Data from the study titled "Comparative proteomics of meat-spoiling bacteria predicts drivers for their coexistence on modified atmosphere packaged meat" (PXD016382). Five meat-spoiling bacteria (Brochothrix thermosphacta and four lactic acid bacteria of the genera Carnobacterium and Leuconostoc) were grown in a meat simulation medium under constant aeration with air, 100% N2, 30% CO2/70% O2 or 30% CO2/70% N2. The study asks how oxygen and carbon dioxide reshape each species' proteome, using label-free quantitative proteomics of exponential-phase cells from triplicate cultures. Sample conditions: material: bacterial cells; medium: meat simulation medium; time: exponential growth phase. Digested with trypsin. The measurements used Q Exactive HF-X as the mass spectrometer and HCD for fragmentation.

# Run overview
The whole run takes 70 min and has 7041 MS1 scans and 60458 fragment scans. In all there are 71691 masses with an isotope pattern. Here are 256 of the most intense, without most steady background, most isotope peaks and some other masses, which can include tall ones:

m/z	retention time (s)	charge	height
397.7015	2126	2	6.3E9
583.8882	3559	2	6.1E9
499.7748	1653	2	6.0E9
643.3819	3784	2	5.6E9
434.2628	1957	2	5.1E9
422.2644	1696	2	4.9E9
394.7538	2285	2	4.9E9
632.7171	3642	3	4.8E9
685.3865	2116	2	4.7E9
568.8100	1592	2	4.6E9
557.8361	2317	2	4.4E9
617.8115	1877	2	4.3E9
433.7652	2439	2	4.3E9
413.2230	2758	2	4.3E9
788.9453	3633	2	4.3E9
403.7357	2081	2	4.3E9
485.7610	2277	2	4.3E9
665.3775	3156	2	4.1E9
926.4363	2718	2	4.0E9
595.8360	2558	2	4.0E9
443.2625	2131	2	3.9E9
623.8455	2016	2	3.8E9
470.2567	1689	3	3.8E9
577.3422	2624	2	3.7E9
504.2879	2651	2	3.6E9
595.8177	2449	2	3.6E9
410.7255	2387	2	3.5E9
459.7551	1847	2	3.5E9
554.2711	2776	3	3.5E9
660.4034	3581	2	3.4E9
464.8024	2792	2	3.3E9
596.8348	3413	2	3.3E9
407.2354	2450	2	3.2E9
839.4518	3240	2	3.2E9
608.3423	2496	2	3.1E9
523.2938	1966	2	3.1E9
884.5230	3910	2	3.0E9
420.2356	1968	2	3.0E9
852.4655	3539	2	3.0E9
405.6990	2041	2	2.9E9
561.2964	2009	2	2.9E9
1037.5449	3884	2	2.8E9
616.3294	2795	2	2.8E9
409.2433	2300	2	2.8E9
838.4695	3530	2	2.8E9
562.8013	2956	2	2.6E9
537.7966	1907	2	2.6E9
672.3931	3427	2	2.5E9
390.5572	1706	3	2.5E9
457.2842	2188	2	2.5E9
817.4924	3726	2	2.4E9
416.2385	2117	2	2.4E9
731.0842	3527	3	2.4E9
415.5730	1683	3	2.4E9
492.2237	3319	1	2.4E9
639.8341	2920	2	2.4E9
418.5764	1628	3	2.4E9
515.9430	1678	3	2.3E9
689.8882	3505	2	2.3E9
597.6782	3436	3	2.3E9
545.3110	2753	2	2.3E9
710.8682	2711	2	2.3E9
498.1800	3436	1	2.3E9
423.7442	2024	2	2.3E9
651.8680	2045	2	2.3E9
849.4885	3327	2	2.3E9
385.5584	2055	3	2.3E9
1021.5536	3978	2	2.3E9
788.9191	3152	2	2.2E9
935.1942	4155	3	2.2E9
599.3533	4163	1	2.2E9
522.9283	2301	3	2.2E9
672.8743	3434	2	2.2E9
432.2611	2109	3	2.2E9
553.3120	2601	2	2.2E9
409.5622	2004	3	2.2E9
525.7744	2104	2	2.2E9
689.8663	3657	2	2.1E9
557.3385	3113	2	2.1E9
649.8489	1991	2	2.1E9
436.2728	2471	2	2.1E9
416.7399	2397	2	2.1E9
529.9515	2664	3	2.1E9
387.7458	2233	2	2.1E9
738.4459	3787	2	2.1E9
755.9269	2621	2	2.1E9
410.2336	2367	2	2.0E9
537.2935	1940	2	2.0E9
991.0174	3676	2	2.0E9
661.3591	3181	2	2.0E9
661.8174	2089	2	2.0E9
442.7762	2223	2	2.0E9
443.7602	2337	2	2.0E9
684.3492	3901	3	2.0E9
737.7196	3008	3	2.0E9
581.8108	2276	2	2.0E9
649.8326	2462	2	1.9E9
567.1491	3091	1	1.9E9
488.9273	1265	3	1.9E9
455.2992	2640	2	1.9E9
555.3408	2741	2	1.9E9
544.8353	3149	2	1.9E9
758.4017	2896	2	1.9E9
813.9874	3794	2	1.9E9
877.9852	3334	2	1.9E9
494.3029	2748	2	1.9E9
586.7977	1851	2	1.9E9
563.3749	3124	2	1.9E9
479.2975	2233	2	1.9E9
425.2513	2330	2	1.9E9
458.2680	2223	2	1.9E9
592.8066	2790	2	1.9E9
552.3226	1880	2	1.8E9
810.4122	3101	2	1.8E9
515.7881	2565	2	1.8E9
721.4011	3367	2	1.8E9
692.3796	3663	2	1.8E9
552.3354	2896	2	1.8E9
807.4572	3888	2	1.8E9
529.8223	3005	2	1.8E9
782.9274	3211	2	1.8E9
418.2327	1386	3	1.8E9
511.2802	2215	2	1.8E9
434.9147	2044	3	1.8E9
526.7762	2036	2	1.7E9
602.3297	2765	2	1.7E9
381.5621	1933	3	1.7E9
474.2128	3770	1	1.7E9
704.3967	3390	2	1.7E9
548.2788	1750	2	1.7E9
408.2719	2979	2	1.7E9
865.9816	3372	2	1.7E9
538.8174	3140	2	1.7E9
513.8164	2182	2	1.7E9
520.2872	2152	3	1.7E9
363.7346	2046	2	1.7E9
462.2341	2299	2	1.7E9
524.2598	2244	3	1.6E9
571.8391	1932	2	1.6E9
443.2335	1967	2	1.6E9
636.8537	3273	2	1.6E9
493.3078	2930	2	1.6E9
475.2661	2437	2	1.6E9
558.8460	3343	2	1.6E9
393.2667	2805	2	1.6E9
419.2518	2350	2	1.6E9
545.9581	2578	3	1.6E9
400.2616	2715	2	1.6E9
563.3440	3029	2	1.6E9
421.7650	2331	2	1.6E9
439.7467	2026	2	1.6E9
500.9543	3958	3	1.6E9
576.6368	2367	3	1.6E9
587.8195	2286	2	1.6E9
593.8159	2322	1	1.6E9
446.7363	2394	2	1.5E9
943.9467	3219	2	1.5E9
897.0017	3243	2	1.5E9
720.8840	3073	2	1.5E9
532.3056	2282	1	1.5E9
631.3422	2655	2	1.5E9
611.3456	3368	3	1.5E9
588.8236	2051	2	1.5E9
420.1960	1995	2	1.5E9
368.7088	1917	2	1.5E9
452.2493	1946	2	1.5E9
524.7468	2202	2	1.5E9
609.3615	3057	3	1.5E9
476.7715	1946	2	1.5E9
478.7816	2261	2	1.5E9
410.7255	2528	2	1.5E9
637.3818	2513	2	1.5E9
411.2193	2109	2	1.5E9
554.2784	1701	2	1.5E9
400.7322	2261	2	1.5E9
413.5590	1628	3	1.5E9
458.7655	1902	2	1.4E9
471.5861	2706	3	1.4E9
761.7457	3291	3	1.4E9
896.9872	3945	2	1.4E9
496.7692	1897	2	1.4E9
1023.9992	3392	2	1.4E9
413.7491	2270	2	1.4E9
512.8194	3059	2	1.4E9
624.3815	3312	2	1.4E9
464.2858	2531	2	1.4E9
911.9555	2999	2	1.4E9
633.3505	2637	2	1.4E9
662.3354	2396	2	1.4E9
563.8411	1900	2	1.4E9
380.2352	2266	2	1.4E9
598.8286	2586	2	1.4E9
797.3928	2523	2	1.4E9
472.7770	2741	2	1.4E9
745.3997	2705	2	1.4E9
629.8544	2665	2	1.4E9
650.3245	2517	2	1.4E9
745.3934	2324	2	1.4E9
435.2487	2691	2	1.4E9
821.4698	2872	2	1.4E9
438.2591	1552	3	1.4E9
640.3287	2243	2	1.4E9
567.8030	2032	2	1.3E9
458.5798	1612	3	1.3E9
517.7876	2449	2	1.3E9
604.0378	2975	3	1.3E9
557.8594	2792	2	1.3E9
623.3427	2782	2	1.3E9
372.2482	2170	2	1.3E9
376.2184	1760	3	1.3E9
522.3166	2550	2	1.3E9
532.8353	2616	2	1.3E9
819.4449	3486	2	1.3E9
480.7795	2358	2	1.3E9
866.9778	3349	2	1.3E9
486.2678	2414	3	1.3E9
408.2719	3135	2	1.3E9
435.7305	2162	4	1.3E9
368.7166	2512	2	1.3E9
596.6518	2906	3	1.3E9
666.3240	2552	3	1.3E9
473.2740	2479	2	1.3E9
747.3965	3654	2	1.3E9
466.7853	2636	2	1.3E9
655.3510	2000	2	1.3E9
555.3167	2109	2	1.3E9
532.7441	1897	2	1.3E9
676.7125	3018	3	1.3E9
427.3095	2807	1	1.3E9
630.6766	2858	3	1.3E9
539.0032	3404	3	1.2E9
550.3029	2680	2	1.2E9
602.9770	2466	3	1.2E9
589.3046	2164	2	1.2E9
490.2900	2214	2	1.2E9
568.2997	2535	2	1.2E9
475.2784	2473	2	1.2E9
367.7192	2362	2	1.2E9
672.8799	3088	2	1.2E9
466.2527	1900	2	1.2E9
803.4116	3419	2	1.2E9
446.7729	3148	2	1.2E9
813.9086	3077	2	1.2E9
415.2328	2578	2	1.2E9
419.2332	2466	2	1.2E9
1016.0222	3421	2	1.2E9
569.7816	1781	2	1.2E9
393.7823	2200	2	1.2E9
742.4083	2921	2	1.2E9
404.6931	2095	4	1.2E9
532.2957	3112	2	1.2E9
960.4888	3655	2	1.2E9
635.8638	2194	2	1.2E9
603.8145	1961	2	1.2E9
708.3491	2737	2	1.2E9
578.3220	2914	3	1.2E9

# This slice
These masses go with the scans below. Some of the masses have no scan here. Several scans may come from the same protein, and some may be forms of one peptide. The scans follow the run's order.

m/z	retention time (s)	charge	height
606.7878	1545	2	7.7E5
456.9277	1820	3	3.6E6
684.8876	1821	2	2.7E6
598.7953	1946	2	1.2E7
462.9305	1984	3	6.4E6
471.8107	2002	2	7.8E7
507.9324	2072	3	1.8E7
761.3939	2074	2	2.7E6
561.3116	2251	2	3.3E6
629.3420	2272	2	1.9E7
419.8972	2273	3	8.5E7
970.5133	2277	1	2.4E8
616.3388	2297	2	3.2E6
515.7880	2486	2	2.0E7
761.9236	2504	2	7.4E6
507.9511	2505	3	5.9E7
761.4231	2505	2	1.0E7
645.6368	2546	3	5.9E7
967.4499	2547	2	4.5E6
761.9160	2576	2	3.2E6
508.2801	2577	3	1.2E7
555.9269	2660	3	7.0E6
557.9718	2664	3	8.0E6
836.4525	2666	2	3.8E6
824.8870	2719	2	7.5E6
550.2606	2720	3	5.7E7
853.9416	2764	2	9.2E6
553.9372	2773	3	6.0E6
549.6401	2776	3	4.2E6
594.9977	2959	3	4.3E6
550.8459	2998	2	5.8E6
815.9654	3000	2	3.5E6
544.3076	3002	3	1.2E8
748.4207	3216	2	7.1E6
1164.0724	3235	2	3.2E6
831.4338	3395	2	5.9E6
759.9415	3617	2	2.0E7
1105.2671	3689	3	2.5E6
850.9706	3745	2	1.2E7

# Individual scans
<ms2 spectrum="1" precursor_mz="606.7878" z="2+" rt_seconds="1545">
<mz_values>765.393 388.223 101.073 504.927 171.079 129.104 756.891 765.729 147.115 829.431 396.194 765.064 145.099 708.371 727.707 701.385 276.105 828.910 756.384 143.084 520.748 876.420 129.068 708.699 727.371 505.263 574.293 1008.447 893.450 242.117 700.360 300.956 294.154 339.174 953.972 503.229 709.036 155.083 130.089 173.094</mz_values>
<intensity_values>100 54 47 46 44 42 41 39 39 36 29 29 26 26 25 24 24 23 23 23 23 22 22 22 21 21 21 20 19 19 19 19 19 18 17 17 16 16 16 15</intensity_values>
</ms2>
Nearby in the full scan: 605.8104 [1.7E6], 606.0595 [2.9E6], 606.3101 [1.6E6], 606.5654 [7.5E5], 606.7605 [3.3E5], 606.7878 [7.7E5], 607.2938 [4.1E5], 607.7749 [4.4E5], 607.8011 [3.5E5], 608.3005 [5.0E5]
Ions assigned:
147.12  y1
294.15  y2
708.37  y6
765.39  y7
893.45  y8
520.75  y9^2
173.09  b2
129.10  y1-H2O
130.09  y1-NH3
876.42  y8-NH3
155.08  b2-H2O
145.10  a2
101.07  Q immonium
Likeliest peptide: ATM[Oxidation]QGTAELM[Oxidation]K
How sure: 90%
From: Ethanolamine acetaldehyde oxydoreductase (eutE, A0A2X0QHS0)

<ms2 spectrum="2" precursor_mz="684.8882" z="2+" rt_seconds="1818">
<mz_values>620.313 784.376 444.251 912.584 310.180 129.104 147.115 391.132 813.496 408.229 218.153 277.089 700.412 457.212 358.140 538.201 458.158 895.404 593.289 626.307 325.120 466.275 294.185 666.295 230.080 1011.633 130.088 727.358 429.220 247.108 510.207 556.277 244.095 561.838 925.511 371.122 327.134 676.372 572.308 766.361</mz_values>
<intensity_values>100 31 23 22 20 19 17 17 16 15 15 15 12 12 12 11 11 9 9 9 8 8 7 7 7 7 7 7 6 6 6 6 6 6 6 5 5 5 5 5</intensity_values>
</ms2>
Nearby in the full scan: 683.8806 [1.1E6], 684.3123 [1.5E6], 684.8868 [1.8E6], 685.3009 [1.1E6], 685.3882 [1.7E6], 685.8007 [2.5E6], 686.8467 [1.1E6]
Ions assigned:
147.12  y1
218.15  y2
444.25  y4
572.31  y5
700.41  y6
813.50  y7
1011.63  y9
230.08  b3
358.14  b4
457.21  b5
556.28  b6
129.10  y1-H2O
130.09  y1-NH3
561.84  y10-NH3^2
676.37  prec-NH3^2
Likeliest peptide: GGDQVVIKQPEAK
How sure: 99%
From: Cyclic-di-AMP phosphodiesterase (cdnD, A0A1D2KFL5)

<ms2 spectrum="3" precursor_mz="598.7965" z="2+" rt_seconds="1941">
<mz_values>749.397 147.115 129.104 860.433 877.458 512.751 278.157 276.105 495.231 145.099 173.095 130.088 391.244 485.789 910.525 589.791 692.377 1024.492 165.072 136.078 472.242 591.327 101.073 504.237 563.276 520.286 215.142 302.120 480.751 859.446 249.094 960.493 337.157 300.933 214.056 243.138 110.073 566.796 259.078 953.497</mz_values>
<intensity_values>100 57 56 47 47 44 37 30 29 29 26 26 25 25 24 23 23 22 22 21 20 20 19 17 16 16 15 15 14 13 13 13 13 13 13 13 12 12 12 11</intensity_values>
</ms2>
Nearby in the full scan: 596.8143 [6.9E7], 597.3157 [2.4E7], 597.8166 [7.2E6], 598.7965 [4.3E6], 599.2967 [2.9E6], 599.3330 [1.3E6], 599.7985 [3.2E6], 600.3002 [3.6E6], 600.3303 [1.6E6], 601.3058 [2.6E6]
Compared with scan 1, this peptide measures about 15.98 Da lighter. The peaks in common include that scan's b2 and y1. Shifted by that mass, divided by the ion's charge: that scan's y6 to 692.38, y7 to 749.40, y8 to 877.46, y9^2 to 512.75.
Ions assigned:
147.12  y1
278.16  y2
391.24  y3
520.29  y4
591.33  y5
692.38  y6
749.40  y7
877.46  y8
1024.49  y9
512.75  y9^2
563.28  y10^2
173.10  b2
129.10  y1-H2O
130.09  y1-NH3
859.45  y8-H2O
860.43  y8-NH3
960.49  y9-CH4SO
480.75  y9-CH4SO^2
504.24  y9-NH3^2
302.12  b3-H2O
145.10  a2
566.80  prec-CH4SO^2
589.79  prec-H2O^2
215.14  internal EL-CO
243.14  internal EL
249.09  internal TM[Oxidation]
276.11  internal M[Oxidation]Q
101.07  Q immonium
Likeliest peptide: ATM[Oxidation]QGTAELMK
How sure: 99%
From: Ethanolamine acetaldehyde oxydoreductase (eutE, A0A2X0QHS0)

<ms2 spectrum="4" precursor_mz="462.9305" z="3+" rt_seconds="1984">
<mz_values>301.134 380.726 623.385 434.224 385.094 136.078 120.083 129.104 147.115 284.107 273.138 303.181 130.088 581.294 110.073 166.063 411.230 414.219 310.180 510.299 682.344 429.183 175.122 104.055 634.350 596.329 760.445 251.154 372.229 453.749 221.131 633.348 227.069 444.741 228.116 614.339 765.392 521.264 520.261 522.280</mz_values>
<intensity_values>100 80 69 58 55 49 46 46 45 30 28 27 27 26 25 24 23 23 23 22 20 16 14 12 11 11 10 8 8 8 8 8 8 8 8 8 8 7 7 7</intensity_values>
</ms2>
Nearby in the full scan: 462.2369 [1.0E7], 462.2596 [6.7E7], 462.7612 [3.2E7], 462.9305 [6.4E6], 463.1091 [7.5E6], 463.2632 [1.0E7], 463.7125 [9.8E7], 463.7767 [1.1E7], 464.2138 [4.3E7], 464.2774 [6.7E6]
Ions assigned:
147.12  y1
522.28  b5
130.09  y1-NH3
765.39  b7-NH3
110.07  H immonium
120.08  F immonium
Likeliest peptide: KQGAHFLSVAEAK as its M+1 isotope
How sure: 40%
From: Ethanolamine acetaldehyde oxydoreductase (eutE, A0A2X0QHS0), if the peptide is right

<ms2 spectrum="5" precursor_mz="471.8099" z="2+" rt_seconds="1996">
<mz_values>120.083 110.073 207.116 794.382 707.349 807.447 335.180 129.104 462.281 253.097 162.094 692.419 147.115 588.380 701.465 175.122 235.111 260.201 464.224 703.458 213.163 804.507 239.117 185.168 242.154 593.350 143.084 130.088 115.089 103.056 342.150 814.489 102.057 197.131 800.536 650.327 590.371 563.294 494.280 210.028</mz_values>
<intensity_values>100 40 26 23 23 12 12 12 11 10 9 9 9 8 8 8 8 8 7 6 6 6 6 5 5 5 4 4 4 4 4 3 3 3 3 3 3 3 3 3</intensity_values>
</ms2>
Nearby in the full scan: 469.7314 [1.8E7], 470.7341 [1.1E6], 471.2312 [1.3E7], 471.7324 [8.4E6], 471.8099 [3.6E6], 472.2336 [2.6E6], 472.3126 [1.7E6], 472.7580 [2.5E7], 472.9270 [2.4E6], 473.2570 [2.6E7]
Ions assigned:
147.12  y1
588.38  y5
701.47  y6
800.54  y7
143.08  b2
242.15  b3
129.10  y1-H2O
130.09  y1-NH3
115.09  a2
102.06  E immonium
Likeliest peptide: AAVIAELKK
How sure: 90%
From: Ethanolamine acetaldehyde oxydoreductase (eutE, A0A2X0QHS0)
Likely co-fragmented peptide: FSGSVEGMK (2+, m/z 471.23): b2 235.11, y3 335.18, y4 464.22, y5 563.29, y6 650.33, y7 707.35, y8 794.38

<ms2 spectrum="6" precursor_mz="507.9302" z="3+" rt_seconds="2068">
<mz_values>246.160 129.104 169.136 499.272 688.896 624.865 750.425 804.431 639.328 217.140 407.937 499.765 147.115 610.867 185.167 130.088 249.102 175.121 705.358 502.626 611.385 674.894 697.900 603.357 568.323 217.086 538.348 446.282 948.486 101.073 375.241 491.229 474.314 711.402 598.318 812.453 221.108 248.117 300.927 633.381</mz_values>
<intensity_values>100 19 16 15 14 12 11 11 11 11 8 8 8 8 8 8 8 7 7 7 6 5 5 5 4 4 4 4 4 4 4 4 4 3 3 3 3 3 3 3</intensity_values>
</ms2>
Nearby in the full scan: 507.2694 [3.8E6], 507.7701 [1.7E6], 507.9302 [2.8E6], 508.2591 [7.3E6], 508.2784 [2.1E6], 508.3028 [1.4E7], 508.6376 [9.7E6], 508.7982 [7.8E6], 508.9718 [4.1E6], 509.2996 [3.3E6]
Ions assigned:
175.12  y1
375.24  y3
705.36  y6
948.49  y8
639.33  y11^2
217.14  a2
Likeliest peptide: LMSEIDKNTDVTR
How sure: 90%
From: Cyclic-di-AMP phosphodiesterase (cdnD, A0A1D2KFL5)

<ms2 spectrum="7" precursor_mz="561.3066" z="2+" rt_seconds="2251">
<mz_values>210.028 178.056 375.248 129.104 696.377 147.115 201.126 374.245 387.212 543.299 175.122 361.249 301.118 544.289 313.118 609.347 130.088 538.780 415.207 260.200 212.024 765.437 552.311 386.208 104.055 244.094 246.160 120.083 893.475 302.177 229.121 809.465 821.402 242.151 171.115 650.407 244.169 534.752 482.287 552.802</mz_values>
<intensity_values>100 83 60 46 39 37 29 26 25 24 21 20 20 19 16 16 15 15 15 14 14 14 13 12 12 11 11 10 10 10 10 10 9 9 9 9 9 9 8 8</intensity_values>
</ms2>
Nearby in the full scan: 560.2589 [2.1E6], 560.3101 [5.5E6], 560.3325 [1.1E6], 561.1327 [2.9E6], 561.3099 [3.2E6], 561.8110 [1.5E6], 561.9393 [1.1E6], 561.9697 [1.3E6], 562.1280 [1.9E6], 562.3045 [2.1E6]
Ions assigned:
175.12  y1
650.41  y5
765.44  y6
244.09  b2
120.08  F immonium
Likeliest peptide: ENLDTFVKR
How sure: 45%
From: Cyclic-di-AMP phosphodiesterase (cdnD, A0A1D2KFL5), if the peptide is right

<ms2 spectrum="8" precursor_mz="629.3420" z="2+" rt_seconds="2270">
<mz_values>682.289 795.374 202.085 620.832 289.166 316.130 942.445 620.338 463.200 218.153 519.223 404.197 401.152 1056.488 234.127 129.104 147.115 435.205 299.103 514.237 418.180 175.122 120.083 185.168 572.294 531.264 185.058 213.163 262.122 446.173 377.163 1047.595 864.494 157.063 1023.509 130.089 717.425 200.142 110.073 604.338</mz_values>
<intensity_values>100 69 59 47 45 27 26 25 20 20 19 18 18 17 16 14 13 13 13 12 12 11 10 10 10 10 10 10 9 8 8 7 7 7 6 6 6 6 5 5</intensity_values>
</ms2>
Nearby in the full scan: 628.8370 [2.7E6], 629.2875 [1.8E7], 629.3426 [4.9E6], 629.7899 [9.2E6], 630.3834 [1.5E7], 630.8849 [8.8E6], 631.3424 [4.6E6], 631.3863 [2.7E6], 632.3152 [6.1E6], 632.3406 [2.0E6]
Ions assigned:
147.12  y1
218.15  y2
604.34  y6
717.43  y7
864.49  y8
129.10  y1-H2O
130.09  y1-NH3
200.14  y2-H2O
377.16  b4-NH3
1023.51  b10-NH3
620.34  prec-H2O^2
620.83  prec-NH3^2
110.07  H immonium
120.08  F immonium
Likeliest peptide: QGAHFLSVAEAK
How sure: 90%
From: Ethanolamine acetaldehyde oxydoreductase (eutE, A0A2X0QHS0)
Likely co-fragmented peptide: SNNFIYDDNR (2+, m/z 629.29): y1 175.12, b2 202.09, y2 289.17, b3 316.13, y3 404.20, b4 463.20, y4 519.22, y5 682.29, y6 795.37, y7 942.45, y8 1056.49

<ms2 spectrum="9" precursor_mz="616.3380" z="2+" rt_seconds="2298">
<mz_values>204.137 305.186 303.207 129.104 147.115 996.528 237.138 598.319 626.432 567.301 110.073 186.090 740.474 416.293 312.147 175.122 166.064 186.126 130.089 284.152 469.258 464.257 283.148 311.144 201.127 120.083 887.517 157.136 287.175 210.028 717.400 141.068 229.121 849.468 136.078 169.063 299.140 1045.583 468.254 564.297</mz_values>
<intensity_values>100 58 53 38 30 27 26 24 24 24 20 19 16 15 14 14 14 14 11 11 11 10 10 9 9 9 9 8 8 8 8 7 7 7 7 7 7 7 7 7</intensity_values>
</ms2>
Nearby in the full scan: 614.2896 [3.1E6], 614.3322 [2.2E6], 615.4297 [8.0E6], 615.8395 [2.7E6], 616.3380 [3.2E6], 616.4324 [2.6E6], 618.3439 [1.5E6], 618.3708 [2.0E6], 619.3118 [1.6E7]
Ions assigned:
147.12  y1
204.14  y2
303.21  y3
416.29  y4
626.43  y6
740.47  y7
887.52  y8
1045.58  y10
186.09  b2
129.10  y1-H2O
130.09  y1-NH3
186.13  y2-H2O
169.06  b2-NH3
Likeliest peptide: ANGTM[Oxidation]NPLIVGK as its M+1 isotope
How sure: 99%
From: Ethanolamine acetaldehyde oxydoreductase (eutE, A0A2X0QHS0)

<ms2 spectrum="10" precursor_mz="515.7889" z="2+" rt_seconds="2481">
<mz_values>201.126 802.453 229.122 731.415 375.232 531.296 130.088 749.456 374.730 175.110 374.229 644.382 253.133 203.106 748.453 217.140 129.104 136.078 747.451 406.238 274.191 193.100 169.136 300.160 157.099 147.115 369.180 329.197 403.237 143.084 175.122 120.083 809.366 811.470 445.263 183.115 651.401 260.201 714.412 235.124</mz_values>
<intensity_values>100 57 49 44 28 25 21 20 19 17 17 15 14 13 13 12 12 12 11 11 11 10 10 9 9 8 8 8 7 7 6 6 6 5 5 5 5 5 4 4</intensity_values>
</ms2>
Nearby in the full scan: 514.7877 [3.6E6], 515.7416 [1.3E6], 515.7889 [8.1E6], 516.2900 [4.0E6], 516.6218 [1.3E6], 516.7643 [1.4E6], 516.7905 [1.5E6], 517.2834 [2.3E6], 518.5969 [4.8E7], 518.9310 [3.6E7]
Ions assigned:
175.12  y1
274.19  y2
403.24  y3
531.30  y4
644.38  y5
731.42  y6
802.45  y7
229.12  b2
300.16  b3
369.18  b4-H2O
201.13  a2
Likeliest peptide: DLASIQEVR
How sure: 99%
From: Ethanolamine acetaldehyde oxydoreductase (eutE, A0A2X0QHS0)

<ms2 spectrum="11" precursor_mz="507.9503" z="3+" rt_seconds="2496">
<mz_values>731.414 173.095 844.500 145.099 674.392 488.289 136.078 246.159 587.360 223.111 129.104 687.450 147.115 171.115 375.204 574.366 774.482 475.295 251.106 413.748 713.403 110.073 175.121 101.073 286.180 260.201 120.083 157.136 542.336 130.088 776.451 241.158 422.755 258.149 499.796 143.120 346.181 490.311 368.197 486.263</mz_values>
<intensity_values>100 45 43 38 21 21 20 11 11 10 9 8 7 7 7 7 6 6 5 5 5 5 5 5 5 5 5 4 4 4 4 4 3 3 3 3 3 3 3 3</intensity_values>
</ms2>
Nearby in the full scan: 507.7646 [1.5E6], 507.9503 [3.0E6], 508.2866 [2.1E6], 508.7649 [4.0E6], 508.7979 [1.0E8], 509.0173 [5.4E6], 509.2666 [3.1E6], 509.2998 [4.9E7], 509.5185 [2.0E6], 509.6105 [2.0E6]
Ions assigned:
147.12  y1
260.20  y2
542.34  y5
776.45  y7
130.09  y1-NH3
101.07  a2
110.07  H immonium
120.08  F immonium
Likeliest peptide: AGNGIVFSPHPNALK
How sure: 90%
From: Ethanolamine acetaldehyde oxydoreductase (eutE, A0A2X0QHS0)

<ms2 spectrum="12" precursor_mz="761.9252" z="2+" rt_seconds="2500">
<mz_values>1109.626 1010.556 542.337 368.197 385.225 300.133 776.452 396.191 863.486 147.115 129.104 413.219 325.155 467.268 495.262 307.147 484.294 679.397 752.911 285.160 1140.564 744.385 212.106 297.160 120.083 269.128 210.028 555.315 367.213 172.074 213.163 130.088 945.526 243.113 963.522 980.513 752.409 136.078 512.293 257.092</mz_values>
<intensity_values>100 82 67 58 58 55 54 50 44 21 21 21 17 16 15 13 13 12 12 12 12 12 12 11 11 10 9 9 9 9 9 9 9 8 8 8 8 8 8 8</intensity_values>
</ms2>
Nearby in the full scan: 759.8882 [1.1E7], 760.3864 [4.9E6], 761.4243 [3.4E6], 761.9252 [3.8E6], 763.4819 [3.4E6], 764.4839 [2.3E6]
Ions assigned:
147.12  y1
542.34  y5
679.40  y6
776.45  y7
863.49  y8
1010.56  y9
1109.63  y10
555.32  y10^2
243.11  b3
300.13  b4
413.22  b5
512.29  b6
980.51  b10
129.10  y1-H2O
130.09  y1-NH3
396.19  b5-NH3
495.26  b6-NH3
385.23  a5
484.29  a6
752.41  prec-H2O^2
752.91  prec-NH3^2
172.07  internal GN
212.11  internal PN
213.16  internal IV
285.16  internal NGI
120.08  F immonium
Likeliest peptide: AGNGIVFSPHPNALK as its M+1 isotope
How sure: 99%
From: Ethanolamine acetaldehyde oxydoreductase (eutE, A0A2X0QHS0)

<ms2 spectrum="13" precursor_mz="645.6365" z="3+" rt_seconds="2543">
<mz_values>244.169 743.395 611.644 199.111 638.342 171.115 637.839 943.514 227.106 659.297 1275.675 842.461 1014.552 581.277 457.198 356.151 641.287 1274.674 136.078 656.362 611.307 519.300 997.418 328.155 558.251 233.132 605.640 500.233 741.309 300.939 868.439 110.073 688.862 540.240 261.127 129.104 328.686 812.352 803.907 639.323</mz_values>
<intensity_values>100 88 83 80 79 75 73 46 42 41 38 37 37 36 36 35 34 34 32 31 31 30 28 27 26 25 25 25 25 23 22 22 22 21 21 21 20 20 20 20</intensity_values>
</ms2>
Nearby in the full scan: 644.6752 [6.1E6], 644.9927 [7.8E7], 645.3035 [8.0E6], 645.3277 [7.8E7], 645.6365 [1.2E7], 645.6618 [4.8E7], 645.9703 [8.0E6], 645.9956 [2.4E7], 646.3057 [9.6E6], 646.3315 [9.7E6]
Ions assigned:
581.28  y4
741.31  y5
997.42  y8
110.07  H immonium
136.08  Y immonium
Likeliest peptide: INDIC[Carbamidomethyl]HAIANAC[Carbamidomethyl]YENR as its M+1 isotope
How sure: 55%
From: Ethanolamine acetaldehyde oxydoreductase (eutE, A0A2X0QHS0), if the peptide is right

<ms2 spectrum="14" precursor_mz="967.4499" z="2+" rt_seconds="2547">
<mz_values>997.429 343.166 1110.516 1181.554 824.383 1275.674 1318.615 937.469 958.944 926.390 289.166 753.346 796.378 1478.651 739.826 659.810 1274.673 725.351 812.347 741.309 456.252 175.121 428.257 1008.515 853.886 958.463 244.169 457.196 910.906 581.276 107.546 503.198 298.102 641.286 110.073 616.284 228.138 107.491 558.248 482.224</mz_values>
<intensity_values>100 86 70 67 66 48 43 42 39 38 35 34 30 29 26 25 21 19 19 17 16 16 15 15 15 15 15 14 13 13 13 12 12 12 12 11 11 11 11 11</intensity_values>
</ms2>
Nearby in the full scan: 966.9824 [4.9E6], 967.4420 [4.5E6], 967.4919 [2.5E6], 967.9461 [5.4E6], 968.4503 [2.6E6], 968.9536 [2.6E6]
Ions assigned:
175.12  y1
289.17  y2
581.28  y4
741.31  y5
812.35  y6
926.39  y7
997.43  y8
1110.52  y9
1181.55  y10
1318.62  y11
659.81  y11^2
1478.65  y12
739.83  y12^2
853.89  y14^2
910.91  y15^2
228.14  b2
343.17  b3
456.25  b4
616.28  b5
753.35  b6
824.38  b7
937.47  b8
1008.52  b9
428.26  a4
725.35  a6
958.94  prec-NH3^2
298.10  internal C[Carbamidomethyl]H
482.22  internal IC[Carbamidomethyl]HA
503.20  internal NDIC[Carbamidomethyl]
110.07  H immonium
Likeliest peptide: INDIC[Carbamidomethyl]HAIANAC[Carbamidomethyl]YENR
How sure: 99%
From: Ethanolamine acetaldehyde oxydoreductase (eutE, A0A2X0QHS0)

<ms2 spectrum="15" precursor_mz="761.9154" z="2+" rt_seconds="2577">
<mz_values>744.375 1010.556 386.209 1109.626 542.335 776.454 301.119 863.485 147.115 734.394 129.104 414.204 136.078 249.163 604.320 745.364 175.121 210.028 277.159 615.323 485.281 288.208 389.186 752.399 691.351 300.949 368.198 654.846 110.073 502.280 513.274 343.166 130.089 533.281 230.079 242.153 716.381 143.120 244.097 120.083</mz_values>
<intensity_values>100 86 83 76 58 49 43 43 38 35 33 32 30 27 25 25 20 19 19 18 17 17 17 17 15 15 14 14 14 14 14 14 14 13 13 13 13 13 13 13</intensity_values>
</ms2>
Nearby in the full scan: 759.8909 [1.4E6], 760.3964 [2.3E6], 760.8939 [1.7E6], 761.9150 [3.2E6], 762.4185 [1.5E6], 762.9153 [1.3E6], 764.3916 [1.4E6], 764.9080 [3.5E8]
Against scan 11, this peptide measures about 0.99 Da heavier. Recurring here: that scan's y1, y5 and y7.
Ions assigned:
147.12  y1
542.34  y5
776.45  y7
863.49  y8
1010.56  y9
1109.63  y10
244.10  b3
301.12  b4
414.20  b5
513.27  b6
129.10  y1-H2O
130.09  y1-NH3
386.21  a5
485.28  a6
230.08  internal GN[Deamidated]G
343.17  internal GN[Deamidated]GI
110.07  H immonium
120.08  F immonium
Likeliest peptide: AGN[Deamidated]GIVFSPHPNALK
How sure: 95%
From: Ethanolamine acetaldehyde oxydoreductase (eutE, A0A2X0QHS0)

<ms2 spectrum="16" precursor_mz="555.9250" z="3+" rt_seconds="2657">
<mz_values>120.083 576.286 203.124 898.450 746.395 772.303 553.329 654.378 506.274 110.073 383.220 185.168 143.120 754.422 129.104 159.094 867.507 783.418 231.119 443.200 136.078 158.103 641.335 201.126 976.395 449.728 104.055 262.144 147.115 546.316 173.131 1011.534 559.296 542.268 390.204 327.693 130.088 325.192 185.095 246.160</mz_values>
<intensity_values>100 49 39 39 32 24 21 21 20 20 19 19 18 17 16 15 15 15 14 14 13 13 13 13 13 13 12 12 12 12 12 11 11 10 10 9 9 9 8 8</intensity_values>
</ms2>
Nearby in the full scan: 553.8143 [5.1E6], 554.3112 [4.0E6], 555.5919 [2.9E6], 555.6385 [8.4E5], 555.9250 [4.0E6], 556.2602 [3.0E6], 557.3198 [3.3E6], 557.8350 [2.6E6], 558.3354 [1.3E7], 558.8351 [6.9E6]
Ions assigned:
147.12  y1
262.14  y2
390.20  y3
576.29  y4
746.40  y6
772.30  b7
976.40  b9
129.10  y1-H2O
130.09  y1-NH3
104.06  M immonium
110.07  H immonium
120.08  F immonium
159.09  W immonium
Likeliest peptide: M[Oxidation]AHEETGFGIWQDK as its M+1 isotope
How sure: 90%
Other contenders: MAH[Oxidation]EETGFGIWQDK as its M+1 isotope, 5%
Positional isomers that this scan does not fully resolve.
From: Ethanolamine acetaldehyde oxydoreductase (eutE, A0A2X0QHS0)

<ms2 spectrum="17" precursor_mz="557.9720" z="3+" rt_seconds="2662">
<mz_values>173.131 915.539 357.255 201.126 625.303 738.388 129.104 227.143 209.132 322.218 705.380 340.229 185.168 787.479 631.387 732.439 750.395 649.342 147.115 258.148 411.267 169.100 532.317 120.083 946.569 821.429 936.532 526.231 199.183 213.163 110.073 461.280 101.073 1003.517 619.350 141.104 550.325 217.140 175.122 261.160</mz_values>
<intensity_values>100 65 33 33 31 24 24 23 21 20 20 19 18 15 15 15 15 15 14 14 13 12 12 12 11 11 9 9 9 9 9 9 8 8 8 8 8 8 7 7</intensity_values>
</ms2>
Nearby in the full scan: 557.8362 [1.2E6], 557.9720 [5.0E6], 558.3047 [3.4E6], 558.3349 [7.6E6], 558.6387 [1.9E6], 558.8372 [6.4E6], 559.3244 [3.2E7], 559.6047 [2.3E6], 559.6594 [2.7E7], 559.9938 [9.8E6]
Ions assigned:
147.12  y1
649.34  y7
750.40  y8
821.43  y9
526.23  b5
625.30  b6
738.39  b7
129.10  y1-H2O
110.07  H immonium
Likeliest peptide: HTDTAVILATGGSAMVK
How sure: 90%
From: Ethanolamine acetaldehyde oxydoreductase (eutE, A0A2X0QHS0)

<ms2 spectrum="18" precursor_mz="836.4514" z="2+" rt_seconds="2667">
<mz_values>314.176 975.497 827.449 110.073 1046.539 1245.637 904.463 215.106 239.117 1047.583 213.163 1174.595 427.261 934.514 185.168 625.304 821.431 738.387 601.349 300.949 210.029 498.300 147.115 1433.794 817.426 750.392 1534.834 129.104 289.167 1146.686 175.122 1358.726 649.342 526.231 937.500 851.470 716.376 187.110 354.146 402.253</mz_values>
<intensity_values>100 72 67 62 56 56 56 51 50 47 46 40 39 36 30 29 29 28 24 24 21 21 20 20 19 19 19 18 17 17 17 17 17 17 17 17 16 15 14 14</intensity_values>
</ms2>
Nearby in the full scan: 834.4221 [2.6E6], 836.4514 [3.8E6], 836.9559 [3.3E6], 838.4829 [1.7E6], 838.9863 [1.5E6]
Same neutral mass as scan 17, in a different charge state and at about the same time. Recurring here: scan 17's b5, b6, b7, y1, y7, y8 and y9.
Ions assigned:
147.12  y1
649.34  y7
750.39  y8
821.43  y9
934.51  y10
1433.79  y15
1534.83  y16
239.12  b2
354.15  b3
526.23  b5
625.30  b6
738.39  b7
851.47  b8
129.10  y1-H2O
827.45  prec-H2O^2
110.07  H immonium
Likeliest peptide: HTDTAVILATGGSAMVK
How sure: 99%
From: Ethanolamine acetaldehyde oxydoreductase (eutE, A0A2X0QHS0)
Likely co-fragmented peptide: DVVIAQAASTDAQINR (2+, m/z 836.45): y1 175.12, b2 215.11, y2 289.17, b3 314.18, y3 402.25, b4 427.26, b5 498.30, y5 601.35, y6 716.38, y7 817.43, y8 904.46, y9 975.50, y10 1046.54, y11 1174.60, y12 1245.64, y13 1358.73

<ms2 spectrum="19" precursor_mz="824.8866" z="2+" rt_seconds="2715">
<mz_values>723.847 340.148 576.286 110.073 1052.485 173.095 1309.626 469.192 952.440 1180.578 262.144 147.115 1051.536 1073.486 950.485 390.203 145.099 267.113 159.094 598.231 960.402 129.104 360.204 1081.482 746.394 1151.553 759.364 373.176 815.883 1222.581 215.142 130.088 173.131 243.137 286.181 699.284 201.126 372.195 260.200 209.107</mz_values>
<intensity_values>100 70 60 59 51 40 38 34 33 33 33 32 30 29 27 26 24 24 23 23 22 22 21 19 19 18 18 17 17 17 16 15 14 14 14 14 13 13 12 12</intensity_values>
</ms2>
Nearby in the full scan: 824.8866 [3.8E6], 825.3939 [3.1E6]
Ions assigned:
147.12  y1
262.14  y2
390.20  y3
576.29  y4
746.39  y6
950.49  y8
1051.54  y9
1180.58  y10
1309.63  y11
723.85  y12^2
759.36  y13^2
340.15  b3
469.19  b4
598.23  b5
699.28  b6
960.40  b9
1073.49  b10
129.10  y1-H2O
130.09  y1-NH3
372.20  y3-H2O
373.18  y3-NH3
815.88  prec-H2O^2
209.11  internal AH
267.11  internal HE
110.07  H immonium
159.09  W immonium
Likeliest peptide: MAHEETGFGIWQDK
How sure: 99%
From: Ethanolamine acetaldehyde oxydoreductase (eutE, A0A2X0QHS0)

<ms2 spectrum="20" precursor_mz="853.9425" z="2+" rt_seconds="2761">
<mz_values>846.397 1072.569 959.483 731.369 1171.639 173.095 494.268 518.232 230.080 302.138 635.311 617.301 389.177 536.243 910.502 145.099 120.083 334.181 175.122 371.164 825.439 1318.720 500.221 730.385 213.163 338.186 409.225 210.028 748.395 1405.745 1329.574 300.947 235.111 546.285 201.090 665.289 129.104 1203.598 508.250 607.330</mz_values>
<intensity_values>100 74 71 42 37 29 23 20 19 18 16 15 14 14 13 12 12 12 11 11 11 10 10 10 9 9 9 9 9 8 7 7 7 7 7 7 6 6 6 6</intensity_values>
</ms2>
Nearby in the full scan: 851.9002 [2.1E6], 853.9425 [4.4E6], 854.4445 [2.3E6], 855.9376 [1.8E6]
Ions assigned: no assignments
Likeliest peptide: none found

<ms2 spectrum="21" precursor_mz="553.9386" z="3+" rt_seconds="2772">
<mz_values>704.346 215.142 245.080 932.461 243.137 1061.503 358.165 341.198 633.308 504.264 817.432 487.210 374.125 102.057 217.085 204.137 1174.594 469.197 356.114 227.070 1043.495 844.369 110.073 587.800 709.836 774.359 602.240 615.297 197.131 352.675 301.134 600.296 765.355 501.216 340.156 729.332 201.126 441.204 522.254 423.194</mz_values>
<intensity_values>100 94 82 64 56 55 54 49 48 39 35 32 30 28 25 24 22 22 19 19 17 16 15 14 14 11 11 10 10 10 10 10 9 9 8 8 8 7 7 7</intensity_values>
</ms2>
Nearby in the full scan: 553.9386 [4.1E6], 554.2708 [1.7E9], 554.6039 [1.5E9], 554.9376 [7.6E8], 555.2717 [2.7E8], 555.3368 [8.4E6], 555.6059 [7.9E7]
Ions assigned: no assignments
Likeliest peptide: none found

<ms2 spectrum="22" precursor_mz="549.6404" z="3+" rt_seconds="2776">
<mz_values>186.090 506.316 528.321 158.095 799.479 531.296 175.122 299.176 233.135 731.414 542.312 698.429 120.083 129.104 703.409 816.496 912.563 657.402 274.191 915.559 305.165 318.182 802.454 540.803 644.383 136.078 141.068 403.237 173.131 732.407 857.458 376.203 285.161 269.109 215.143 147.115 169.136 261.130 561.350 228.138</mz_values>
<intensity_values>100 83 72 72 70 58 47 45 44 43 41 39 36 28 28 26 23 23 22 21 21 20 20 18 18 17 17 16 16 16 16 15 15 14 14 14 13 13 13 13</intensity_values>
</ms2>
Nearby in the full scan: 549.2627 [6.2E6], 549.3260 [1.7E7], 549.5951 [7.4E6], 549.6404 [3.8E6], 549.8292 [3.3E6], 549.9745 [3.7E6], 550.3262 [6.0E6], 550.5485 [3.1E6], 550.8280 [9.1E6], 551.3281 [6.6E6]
Against scan 10, the neutral mass is about 616.34 Da heavier. Shared peaks include scan 10's y1, y2, y3, y4, y5, y6 and y7.
Ions assigned:
175.12  y1
274.19  y2
403.24  y3
531.30  y4
644.38  y5
731.41  y6
802.45  y7
261.13  b2
158.10  y1-NH3
233.14  a2
Likeliest peptide: M[Oxidation]ILDKDLASIQEVR
How sure: 99%
From: Ethanolamine acetaldehyde oxydoreductase (eutE, A0A2X0QHS0)
Likely co-fragmented peptide: NALTGLPIGGGK (2+, m/z 549.32): y1 147.12, b2 186.09, b3 299.18, y4 318.18, y6 528.32, y8 698.43, y9 799.48, y10 912.56

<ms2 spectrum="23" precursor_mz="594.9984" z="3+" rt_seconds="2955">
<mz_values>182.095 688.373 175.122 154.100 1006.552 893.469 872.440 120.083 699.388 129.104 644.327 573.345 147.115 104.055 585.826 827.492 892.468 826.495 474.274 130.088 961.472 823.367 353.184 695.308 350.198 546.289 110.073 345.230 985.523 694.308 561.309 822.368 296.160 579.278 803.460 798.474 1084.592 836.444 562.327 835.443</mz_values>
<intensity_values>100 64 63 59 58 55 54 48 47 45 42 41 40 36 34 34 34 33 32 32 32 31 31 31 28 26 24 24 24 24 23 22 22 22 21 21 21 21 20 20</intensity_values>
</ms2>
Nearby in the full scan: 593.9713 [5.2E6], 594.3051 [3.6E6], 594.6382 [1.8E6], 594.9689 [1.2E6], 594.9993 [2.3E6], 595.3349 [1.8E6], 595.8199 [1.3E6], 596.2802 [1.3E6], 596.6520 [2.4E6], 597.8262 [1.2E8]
Ions assigned:
147.12  y1
562.33  y5
699.39  y6
350.20  y6^2
644.33  b5
872.44  b7
985.52  b8
1084.59  b9
129.10  y1-H2O
130.09  y1-NH3
104.06  M immonium
110.07  H immonium
Likeliest peptide: MRENLIDLVHNSTLK
How sure: 90%
From: Glutaminase (glsA, A0A1D2KID4)

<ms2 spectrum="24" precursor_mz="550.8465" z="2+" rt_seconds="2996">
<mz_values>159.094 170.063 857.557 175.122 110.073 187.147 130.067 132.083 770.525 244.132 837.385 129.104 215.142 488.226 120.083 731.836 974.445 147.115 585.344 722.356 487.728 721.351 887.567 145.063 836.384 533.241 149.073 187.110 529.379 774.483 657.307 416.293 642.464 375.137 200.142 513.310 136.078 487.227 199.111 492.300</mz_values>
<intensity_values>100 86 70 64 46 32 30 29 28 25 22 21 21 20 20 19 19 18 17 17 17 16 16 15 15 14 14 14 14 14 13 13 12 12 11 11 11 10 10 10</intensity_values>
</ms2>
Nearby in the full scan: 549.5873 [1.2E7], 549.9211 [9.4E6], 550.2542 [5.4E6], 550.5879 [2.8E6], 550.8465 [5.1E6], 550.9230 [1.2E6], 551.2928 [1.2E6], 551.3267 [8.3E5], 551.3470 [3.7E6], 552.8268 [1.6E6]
Ions assigned:
147.12  y1
416.29  y4
529.38  y5
642.46  y6
770.53  y8
857.56  y9
145.06  b2
244.13  b3
129.10  y1-H2O
Likeliest peptide: SGVSGAIIAVVK
How sure: 99%
From: Glutaminase (glsA, A0A1D2KID4)

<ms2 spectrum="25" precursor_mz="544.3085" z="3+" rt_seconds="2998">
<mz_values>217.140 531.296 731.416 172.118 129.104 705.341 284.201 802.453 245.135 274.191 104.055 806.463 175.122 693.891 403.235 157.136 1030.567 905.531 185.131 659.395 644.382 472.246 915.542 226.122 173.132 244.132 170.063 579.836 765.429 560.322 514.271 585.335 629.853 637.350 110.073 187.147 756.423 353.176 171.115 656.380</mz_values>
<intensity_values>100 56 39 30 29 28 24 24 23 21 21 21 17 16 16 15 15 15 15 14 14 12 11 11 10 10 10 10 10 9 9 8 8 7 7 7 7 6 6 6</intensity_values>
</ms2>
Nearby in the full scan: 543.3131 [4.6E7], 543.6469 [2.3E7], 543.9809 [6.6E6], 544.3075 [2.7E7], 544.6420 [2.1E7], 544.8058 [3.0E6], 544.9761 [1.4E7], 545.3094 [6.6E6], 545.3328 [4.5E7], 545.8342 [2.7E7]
Compared with scan 22, this peptide measures about 16.00 Da lighter. Recurring here: that scan's y1, y2, y3, y4, y5, y6 and y7. Moved by the same mass: that scan's b2 to 245.14.
Ions assigned:
175.12  y1
274.19  y2
403.24  y3
531.30  y4
644.38  y5
731.42  y6
802.45  y7
915.54  y8
1030.57  y9
579.84  y10^2
637.35  y11^2
693.89  y12^2
245.14  b2
514.27  y4-NH3
217.14  a2
157.14  internal LA-CO
185.13  internal LA
244.13  internal DK
472.25  internal LDKD
104.06  M immonium
Likeliest peptide: MILDKDLASIQEVR
How sure: 99%
From: Ethanolamine acetaldehyde oxydoreductase (eutE, A0A2X0QHS0)

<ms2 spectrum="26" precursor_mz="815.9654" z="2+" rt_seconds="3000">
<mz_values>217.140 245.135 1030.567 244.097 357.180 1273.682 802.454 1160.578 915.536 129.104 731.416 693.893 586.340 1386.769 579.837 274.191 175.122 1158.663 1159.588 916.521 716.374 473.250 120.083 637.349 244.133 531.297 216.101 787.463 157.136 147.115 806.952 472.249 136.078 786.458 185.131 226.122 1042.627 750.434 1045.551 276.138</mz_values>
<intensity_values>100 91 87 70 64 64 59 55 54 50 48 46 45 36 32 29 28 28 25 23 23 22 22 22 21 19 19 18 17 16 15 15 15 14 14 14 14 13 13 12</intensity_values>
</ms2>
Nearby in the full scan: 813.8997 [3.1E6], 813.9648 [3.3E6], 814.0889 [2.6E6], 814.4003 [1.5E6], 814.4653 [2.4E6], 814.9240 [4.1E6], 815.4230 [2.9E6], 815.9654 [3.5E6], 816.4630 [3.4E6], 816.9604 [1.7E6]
Same neutral mass as scan 25, at another charge and at about the same time. The peaks in common include that scan's y4, y6, y7, y8, y9, y10^2, y11^2 and y12^2.
Ions assigned:
175.12  y1
274.19  y2
531.30  y4
731.42  y6
802.45  y7
915.54  y8
1030.57  y9
1158.66  y10
579.84  y10^2
1273.68  y11
637.35  y11^2
1386.77  y12
693.89  y12^2
750.43  y13^2
245.14  b2
473.25  b4
716.37  b6
217.14  a2
806.95  prec-H2O^2
157.14  internal LA-CO
185.13  internal LA
244.13  internal DK
357.18  internal QEV
472.25  internal LDKD
Likeliest peptide: MILDKDLASIQEVR
How sure: 90%
From: Ethanolamine acetaldehyde oxydoreductase (eutE, A0A2X0QHS0)

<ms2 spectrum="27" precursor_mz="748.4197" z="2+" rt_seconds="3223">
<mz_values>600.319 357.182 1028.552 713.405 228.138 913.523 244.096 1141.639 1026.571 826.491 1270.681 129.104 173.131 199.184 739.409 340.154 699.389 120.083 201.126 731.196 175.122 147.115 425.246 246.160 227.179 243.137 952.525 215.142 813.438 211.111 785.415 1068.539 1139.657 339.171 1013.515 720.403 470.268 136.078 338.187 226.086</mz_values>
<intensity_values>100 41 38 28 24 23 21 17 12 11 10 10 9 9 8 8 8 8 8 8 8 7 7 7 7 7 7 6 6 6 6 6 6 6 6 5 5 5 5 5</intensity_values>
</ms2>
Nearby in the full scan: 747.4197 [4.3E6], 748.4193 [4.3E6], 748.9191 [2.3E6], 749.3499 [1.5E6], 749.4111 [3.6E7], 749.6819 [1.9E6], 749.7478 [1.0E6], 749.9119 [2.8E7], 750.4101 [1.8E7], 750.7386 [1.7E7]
Compared with scan 23, this peptide measures about 287.15 Da lighter. Shared peaks include that scan's y1 and y6. Shifted by that mass: scan 23's b5 to 357.18 (b3 here).
Ions assigned:
147.12  y1
699.39  y6
1026.57  y9
1139.66  y10
244.10  b2
357.18  b3
470.27  b4
129.10  y1-H2O
226.09  b2-H2O
339.17  b3-H2O
340.15  b3-NH3
739.41  prec-H2O^2
Likeliest peptide: ENLIDLVHNSTLK
How sure: 90%
From: Glutaminase (glsA, A0A1D2KID4)
Likely co-fragmented peptide: LNELDSLIPQEAR (2+, m/z 749.41): y1 175.12, b2 228.14, y2 246.16, y5 600.32, y6 713.41, b7 785.42, y7 826.49, y8 913.52, y9 1028.55, y10 1141.64, y11 1270.68

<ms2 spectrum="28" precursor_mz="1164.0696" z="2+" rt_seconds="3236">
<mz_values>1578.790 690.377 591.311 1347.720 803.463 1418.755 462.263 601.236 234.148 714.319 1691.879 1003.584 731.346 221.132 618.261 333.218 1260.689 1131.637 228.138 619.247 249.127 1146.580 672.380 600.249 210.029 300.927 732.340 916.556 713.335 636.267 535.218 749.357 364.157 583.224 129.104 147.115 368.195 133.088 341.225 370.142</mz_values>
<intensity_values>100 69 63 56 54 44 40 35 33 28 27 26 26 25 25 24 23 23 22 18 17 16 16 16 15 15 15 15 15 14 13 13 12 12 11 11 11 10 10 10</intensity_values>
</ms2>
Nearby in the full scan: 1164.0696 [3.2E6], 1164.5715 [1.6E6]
Ions assigned:
147.12  y1
234.15  y2
333.22  y3
462.26  y4
591.31  y5
690.38  y6
803.46  y7
916.56  y8
1003.58  y9
1131.64  y10
1260.69  y11
1347.72  y12
1418.76  y13
1578.79  y14
1691.88  y15
249.13  b2
364.16  b3
535.22  b5
636.27  b6
749.36  b7
129.10  y1-H2O
618.26  b6-H2O
619.25  b6-NH3
731.35  b7-H2O
221.13  a2
Likeliest peptide: TFDNGTIC[Carbamidomethyl]ASEQSIIVEEVSK
How sure: 99%
From: Ethanolamine acetaldehyde oxydoreductase (eutE, A0A2X0QHS0)

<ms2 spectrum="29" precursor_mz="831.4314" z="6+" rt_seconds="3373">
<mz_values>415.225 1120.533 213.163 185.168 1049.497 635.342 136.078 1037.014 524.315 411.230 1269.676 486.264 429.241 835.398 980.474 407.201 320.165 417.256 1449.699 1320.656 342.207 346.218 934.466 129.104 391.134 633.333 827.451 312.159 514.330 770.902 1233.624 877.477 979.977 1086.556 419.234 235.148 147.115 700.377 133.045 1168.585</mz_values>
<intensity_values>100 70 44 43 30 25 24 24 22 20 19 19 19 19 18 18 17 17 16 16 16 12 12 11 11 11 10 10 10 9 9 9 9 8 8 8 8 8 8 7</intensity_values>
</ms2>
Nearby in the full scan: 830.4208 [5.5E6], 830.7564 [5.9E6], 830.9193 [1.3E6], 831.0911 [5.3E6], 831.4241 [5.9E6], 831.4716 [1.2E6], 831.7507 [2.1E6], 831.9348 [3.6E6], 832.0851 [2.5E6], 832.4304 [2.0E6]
Ions assigned: no assignments
Likeliest peptide: no reliable match

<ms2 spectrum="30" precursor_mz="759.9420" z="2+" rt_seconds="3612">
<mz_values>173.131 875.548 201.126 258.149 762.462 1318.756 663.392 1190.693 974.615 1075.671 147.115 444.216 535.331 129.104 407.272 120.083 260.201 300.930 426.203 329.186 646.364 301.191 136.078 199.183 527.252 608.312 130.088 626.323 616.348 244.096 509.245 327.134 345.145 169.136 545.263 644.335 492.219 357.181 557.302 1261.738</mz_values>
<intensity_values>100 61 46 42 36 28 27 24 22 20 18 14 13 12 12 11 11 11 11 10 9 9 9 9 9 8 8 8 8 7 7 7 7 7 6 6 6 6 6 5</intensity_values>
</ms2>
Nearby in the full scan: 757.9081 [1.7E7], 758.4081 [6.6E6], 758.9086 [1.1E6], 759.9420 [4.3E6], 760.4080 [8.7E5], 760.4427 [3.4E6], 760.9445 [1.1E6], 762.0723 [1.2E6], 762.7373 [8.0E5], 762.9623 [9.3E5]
Ions assigned:
147.12  y1
260.20  y2
407.27  y3
535.33  y4
663.39  y5
762.46  y6
875.55  y7
974.62  y8
1075.67  y9
1190.69  y10
1261.74  y11
1318.76  y12
201.13  b2
258.15  b3
329.19  b4
444.22  b5
545.26  b6
644.34  b7
129.10  y1-H2O
130.09  y1-NH3
646.36  y5-NH3
426.20  b5-H2O
527.25  b6-H2O
626.32  b7-H2O
173.13  a2
301.19  a4
244.10  internal GAD
345.15  internal GADT
357.18  internal LGAD
120.08  F immonium
Likeliest peptide: SLGADTVLVQQFLK
How sure: 99%
From: Cyclic-di-AMP phosphodiesterase (cdnD, A0A1D2KFL5)

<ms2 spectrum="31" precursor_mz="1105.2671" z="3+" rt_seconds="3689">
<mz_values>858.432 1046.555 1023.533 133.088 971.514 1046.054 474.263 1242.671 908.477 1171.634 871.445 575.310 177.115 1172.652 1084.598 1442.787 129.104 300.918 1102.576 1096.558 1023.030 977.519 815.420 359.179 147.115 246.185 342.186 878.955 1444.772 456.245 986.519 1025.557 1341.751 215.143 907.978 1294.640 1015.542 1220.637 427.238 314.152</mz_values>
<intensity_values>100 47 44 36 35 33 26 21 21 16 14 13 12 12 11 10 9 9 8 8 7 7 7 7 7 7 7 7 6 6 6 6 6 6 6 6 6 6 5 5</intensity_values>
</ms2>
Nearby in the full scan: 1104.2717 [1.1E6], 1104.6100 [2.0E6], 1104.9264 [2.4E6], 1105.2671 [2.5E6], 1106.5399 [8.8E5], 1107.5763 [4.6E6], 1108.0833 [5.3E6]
Ions assigned:
147.12  y1
474.26  y4
575.31  y5
858.43  y8
971.51  y9
1084.60  y10
1171.63  y11
1242.67  y12
1341.75  y13
1442.79  y14
1102.58  b10
878.96  b17^2
129.10  y1-H2O
456.25  y4-H2O
215.14  a2
342.19  internal PMI
359.18  internal MIN
Likeliest peptide: LESANTKPFNPMINAGAITVASLLPGETPTEK as its M+2 isotope
How sure: 85%
From: Glutaminase (glsA, A0A1D2KID4)

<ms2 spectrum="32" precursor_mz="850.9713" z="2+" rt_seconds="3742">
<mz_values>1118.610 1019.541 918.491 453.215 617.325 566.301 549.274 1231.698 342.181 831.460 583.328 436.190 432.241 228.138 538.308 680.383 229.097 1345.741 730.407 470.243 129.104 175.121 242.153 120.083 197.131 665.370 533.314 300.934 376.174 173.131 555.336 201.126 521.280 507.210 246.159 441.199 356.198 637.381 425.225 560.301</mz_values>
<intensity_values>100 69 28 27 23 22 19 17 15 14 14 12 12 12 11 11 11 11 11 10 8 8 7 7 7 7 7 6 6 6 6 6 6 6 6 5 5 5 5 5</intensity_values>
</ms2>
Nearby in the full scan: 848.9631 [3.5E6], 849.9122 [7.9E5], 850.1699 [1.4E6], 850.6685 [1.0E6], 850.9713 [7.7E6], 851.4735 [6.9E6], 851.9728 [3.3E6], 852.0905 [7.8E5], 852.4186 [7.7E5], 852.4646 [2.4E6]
Ions assigned:
175.12  y1
246.16  y2
432.24  y3
560.30  y4
617.33  y5
730.41  y6
831.46  y7
918.49  y8
1019.54  y9
1118.61  y10
1231.70  y11
1345.74  y12
242.15  b3
356.20  b4
470.24  b5
583.33  b6
453.22  b5-NH3
566.30  b6-NH3
665.37  b7-NH3
555.34  a6
173.13  internal VT-CO
201.13  internal VT
228.14  internal LN
229.10  internal NN
342.18  internal LNN
Likeliest peptide: GALNNIVTSTLGQWAR
How sure: 99%
From: Cyclic-di-AMP phosphodiesterase (cdnD, A0A1D2KFL5)

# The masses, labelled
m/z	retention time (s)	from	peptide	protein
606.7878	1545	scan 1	ATM[Oxidation]QGTAELM[Oxidation]K	eutE
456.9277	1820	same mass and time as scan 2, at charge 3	GGDQVVIKQPEAK	cdnD
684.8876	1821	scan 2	GGDQVVIKQPEAK	cdnD
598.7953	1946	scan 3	ATM[Oxidation]QGTAELMK	eutE
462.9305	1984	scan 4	KQGAHFLSVAEAK as its M+1 isotope (only a guess)	eutE, if the peptide is right
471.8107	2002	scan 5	AAVIAELKK	eutE
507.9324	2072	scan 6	LMSEIDKNTDVTR	cdnD
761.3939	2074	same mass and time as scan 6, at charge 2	LMSEIDKNTDVTR	cdnD
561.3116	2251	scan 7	ENLDTFVKR (only a guess)	cdnD, if the peptide is right
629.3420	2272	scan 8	QGAHFLSVAEAK	eutE
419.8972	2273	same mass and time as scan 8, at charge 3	QGAHFLSVAEAK	eutE
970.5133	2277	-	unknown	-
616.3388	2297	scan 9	ANGTM[Oxidation]NPLIVGK as its M+1 isotope	eutE
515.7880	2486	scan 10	DLASIQEVR	eutE
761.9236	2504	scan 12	AGNGIVFSPHPNALK as its M+1 isotope	eutE
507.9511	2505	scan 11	AGNGIVFSPHPNALK	eutE
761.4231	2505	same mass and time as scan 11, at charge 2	AGNGIVFSPHPNALK	eutE
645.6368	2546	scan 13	INDIC[Carbamidomethyl]HAIANAC[Carbamidomethyl]YENR as its M+1 isotope (uncertain)	eutE, if the peptide is right
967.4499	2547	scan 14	INDIC[Carbamidomethyl]HAIANAC[Carbamidomethyl]YENR	eutE
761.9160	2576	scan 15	AGN[Deamidated]GIVFSPHPNALK	eutE
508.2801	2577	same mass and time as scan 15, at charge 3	AGN[Deamidated]GIVFSPHPNALK	eutE
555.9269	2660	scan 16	M[Oxidation]AHEETGFGIWQDK as its M+1 isotope (site uncertain)	eutE
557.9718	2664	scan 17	HTDTAVILATGGSAMVK	eutE
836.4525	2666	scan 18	HTDTAVILATGGSAMVK	eutE
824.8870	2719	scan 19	MAHEETGFGIWQDK	eutE
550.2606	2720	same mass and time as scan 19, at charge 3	MAHEETGFGIWQDK	eutE
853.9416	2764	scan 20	unknown	-
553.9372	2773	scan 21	unknown	-
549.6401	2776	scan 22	M[Oxidation]ILDKDLASIQEVR	eutE
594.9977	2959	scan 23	MRENLIDLVHNSTLK	glsA
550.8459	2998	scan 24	SGVSGAIIAVVK	glsA
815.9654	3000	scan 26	MILDKDLASIQEVR	eutE
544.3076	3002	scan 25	MILDKDLASIQEVR	eutE
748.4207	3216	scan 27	ENLIDLVHNSTLK	glsA
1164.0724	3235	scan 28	TFDNGTIC[Carbamidomethyl]ASEQSIIVEEVSK	eutE
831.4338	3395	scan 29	unknown	-
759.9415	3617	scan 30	SLGADTVLVQQFLK	cdnD
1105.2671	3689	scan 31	LESANTKPFNPMINAGAITVASLLPGETPTEK as its M+2 isotope	glsA
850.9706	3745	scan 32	GALNNIVTSTLGQWAR	cdnD

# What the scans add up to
- Scans 1, 3, 5, 8, 9, 10, 11, 12, 14, 15, 16, 17, 18, 19, 22, 25, 26 and 28: 11 peptides of Ethanolamine acetaldehyde oxydoreductase (eutE, A0A2X0QHS0). These scans cover residues 1-14, 35-50, 56-69, 134-148, 177-204, 243-284 and 293-304 of its 482 residues. Scans 4 and 13 may belong here too.
- Scans 2, 6, 30 and 32: 4 peptides of Cyclic-di-AMP phosphodiesterase (cdnD, A0A1D2KFL5). These scans cover residues 200-215, 294-306, 388-400 and 524-537 of its 659 residues. Scan 7 may belong here too.
- Scans 23, 24, 27 and 31: 4 peptides of Glutaminase (glsA, A0A1D2KID4). These scans cover residues 1-15, 98-129 and 251-262 of its 307 residues.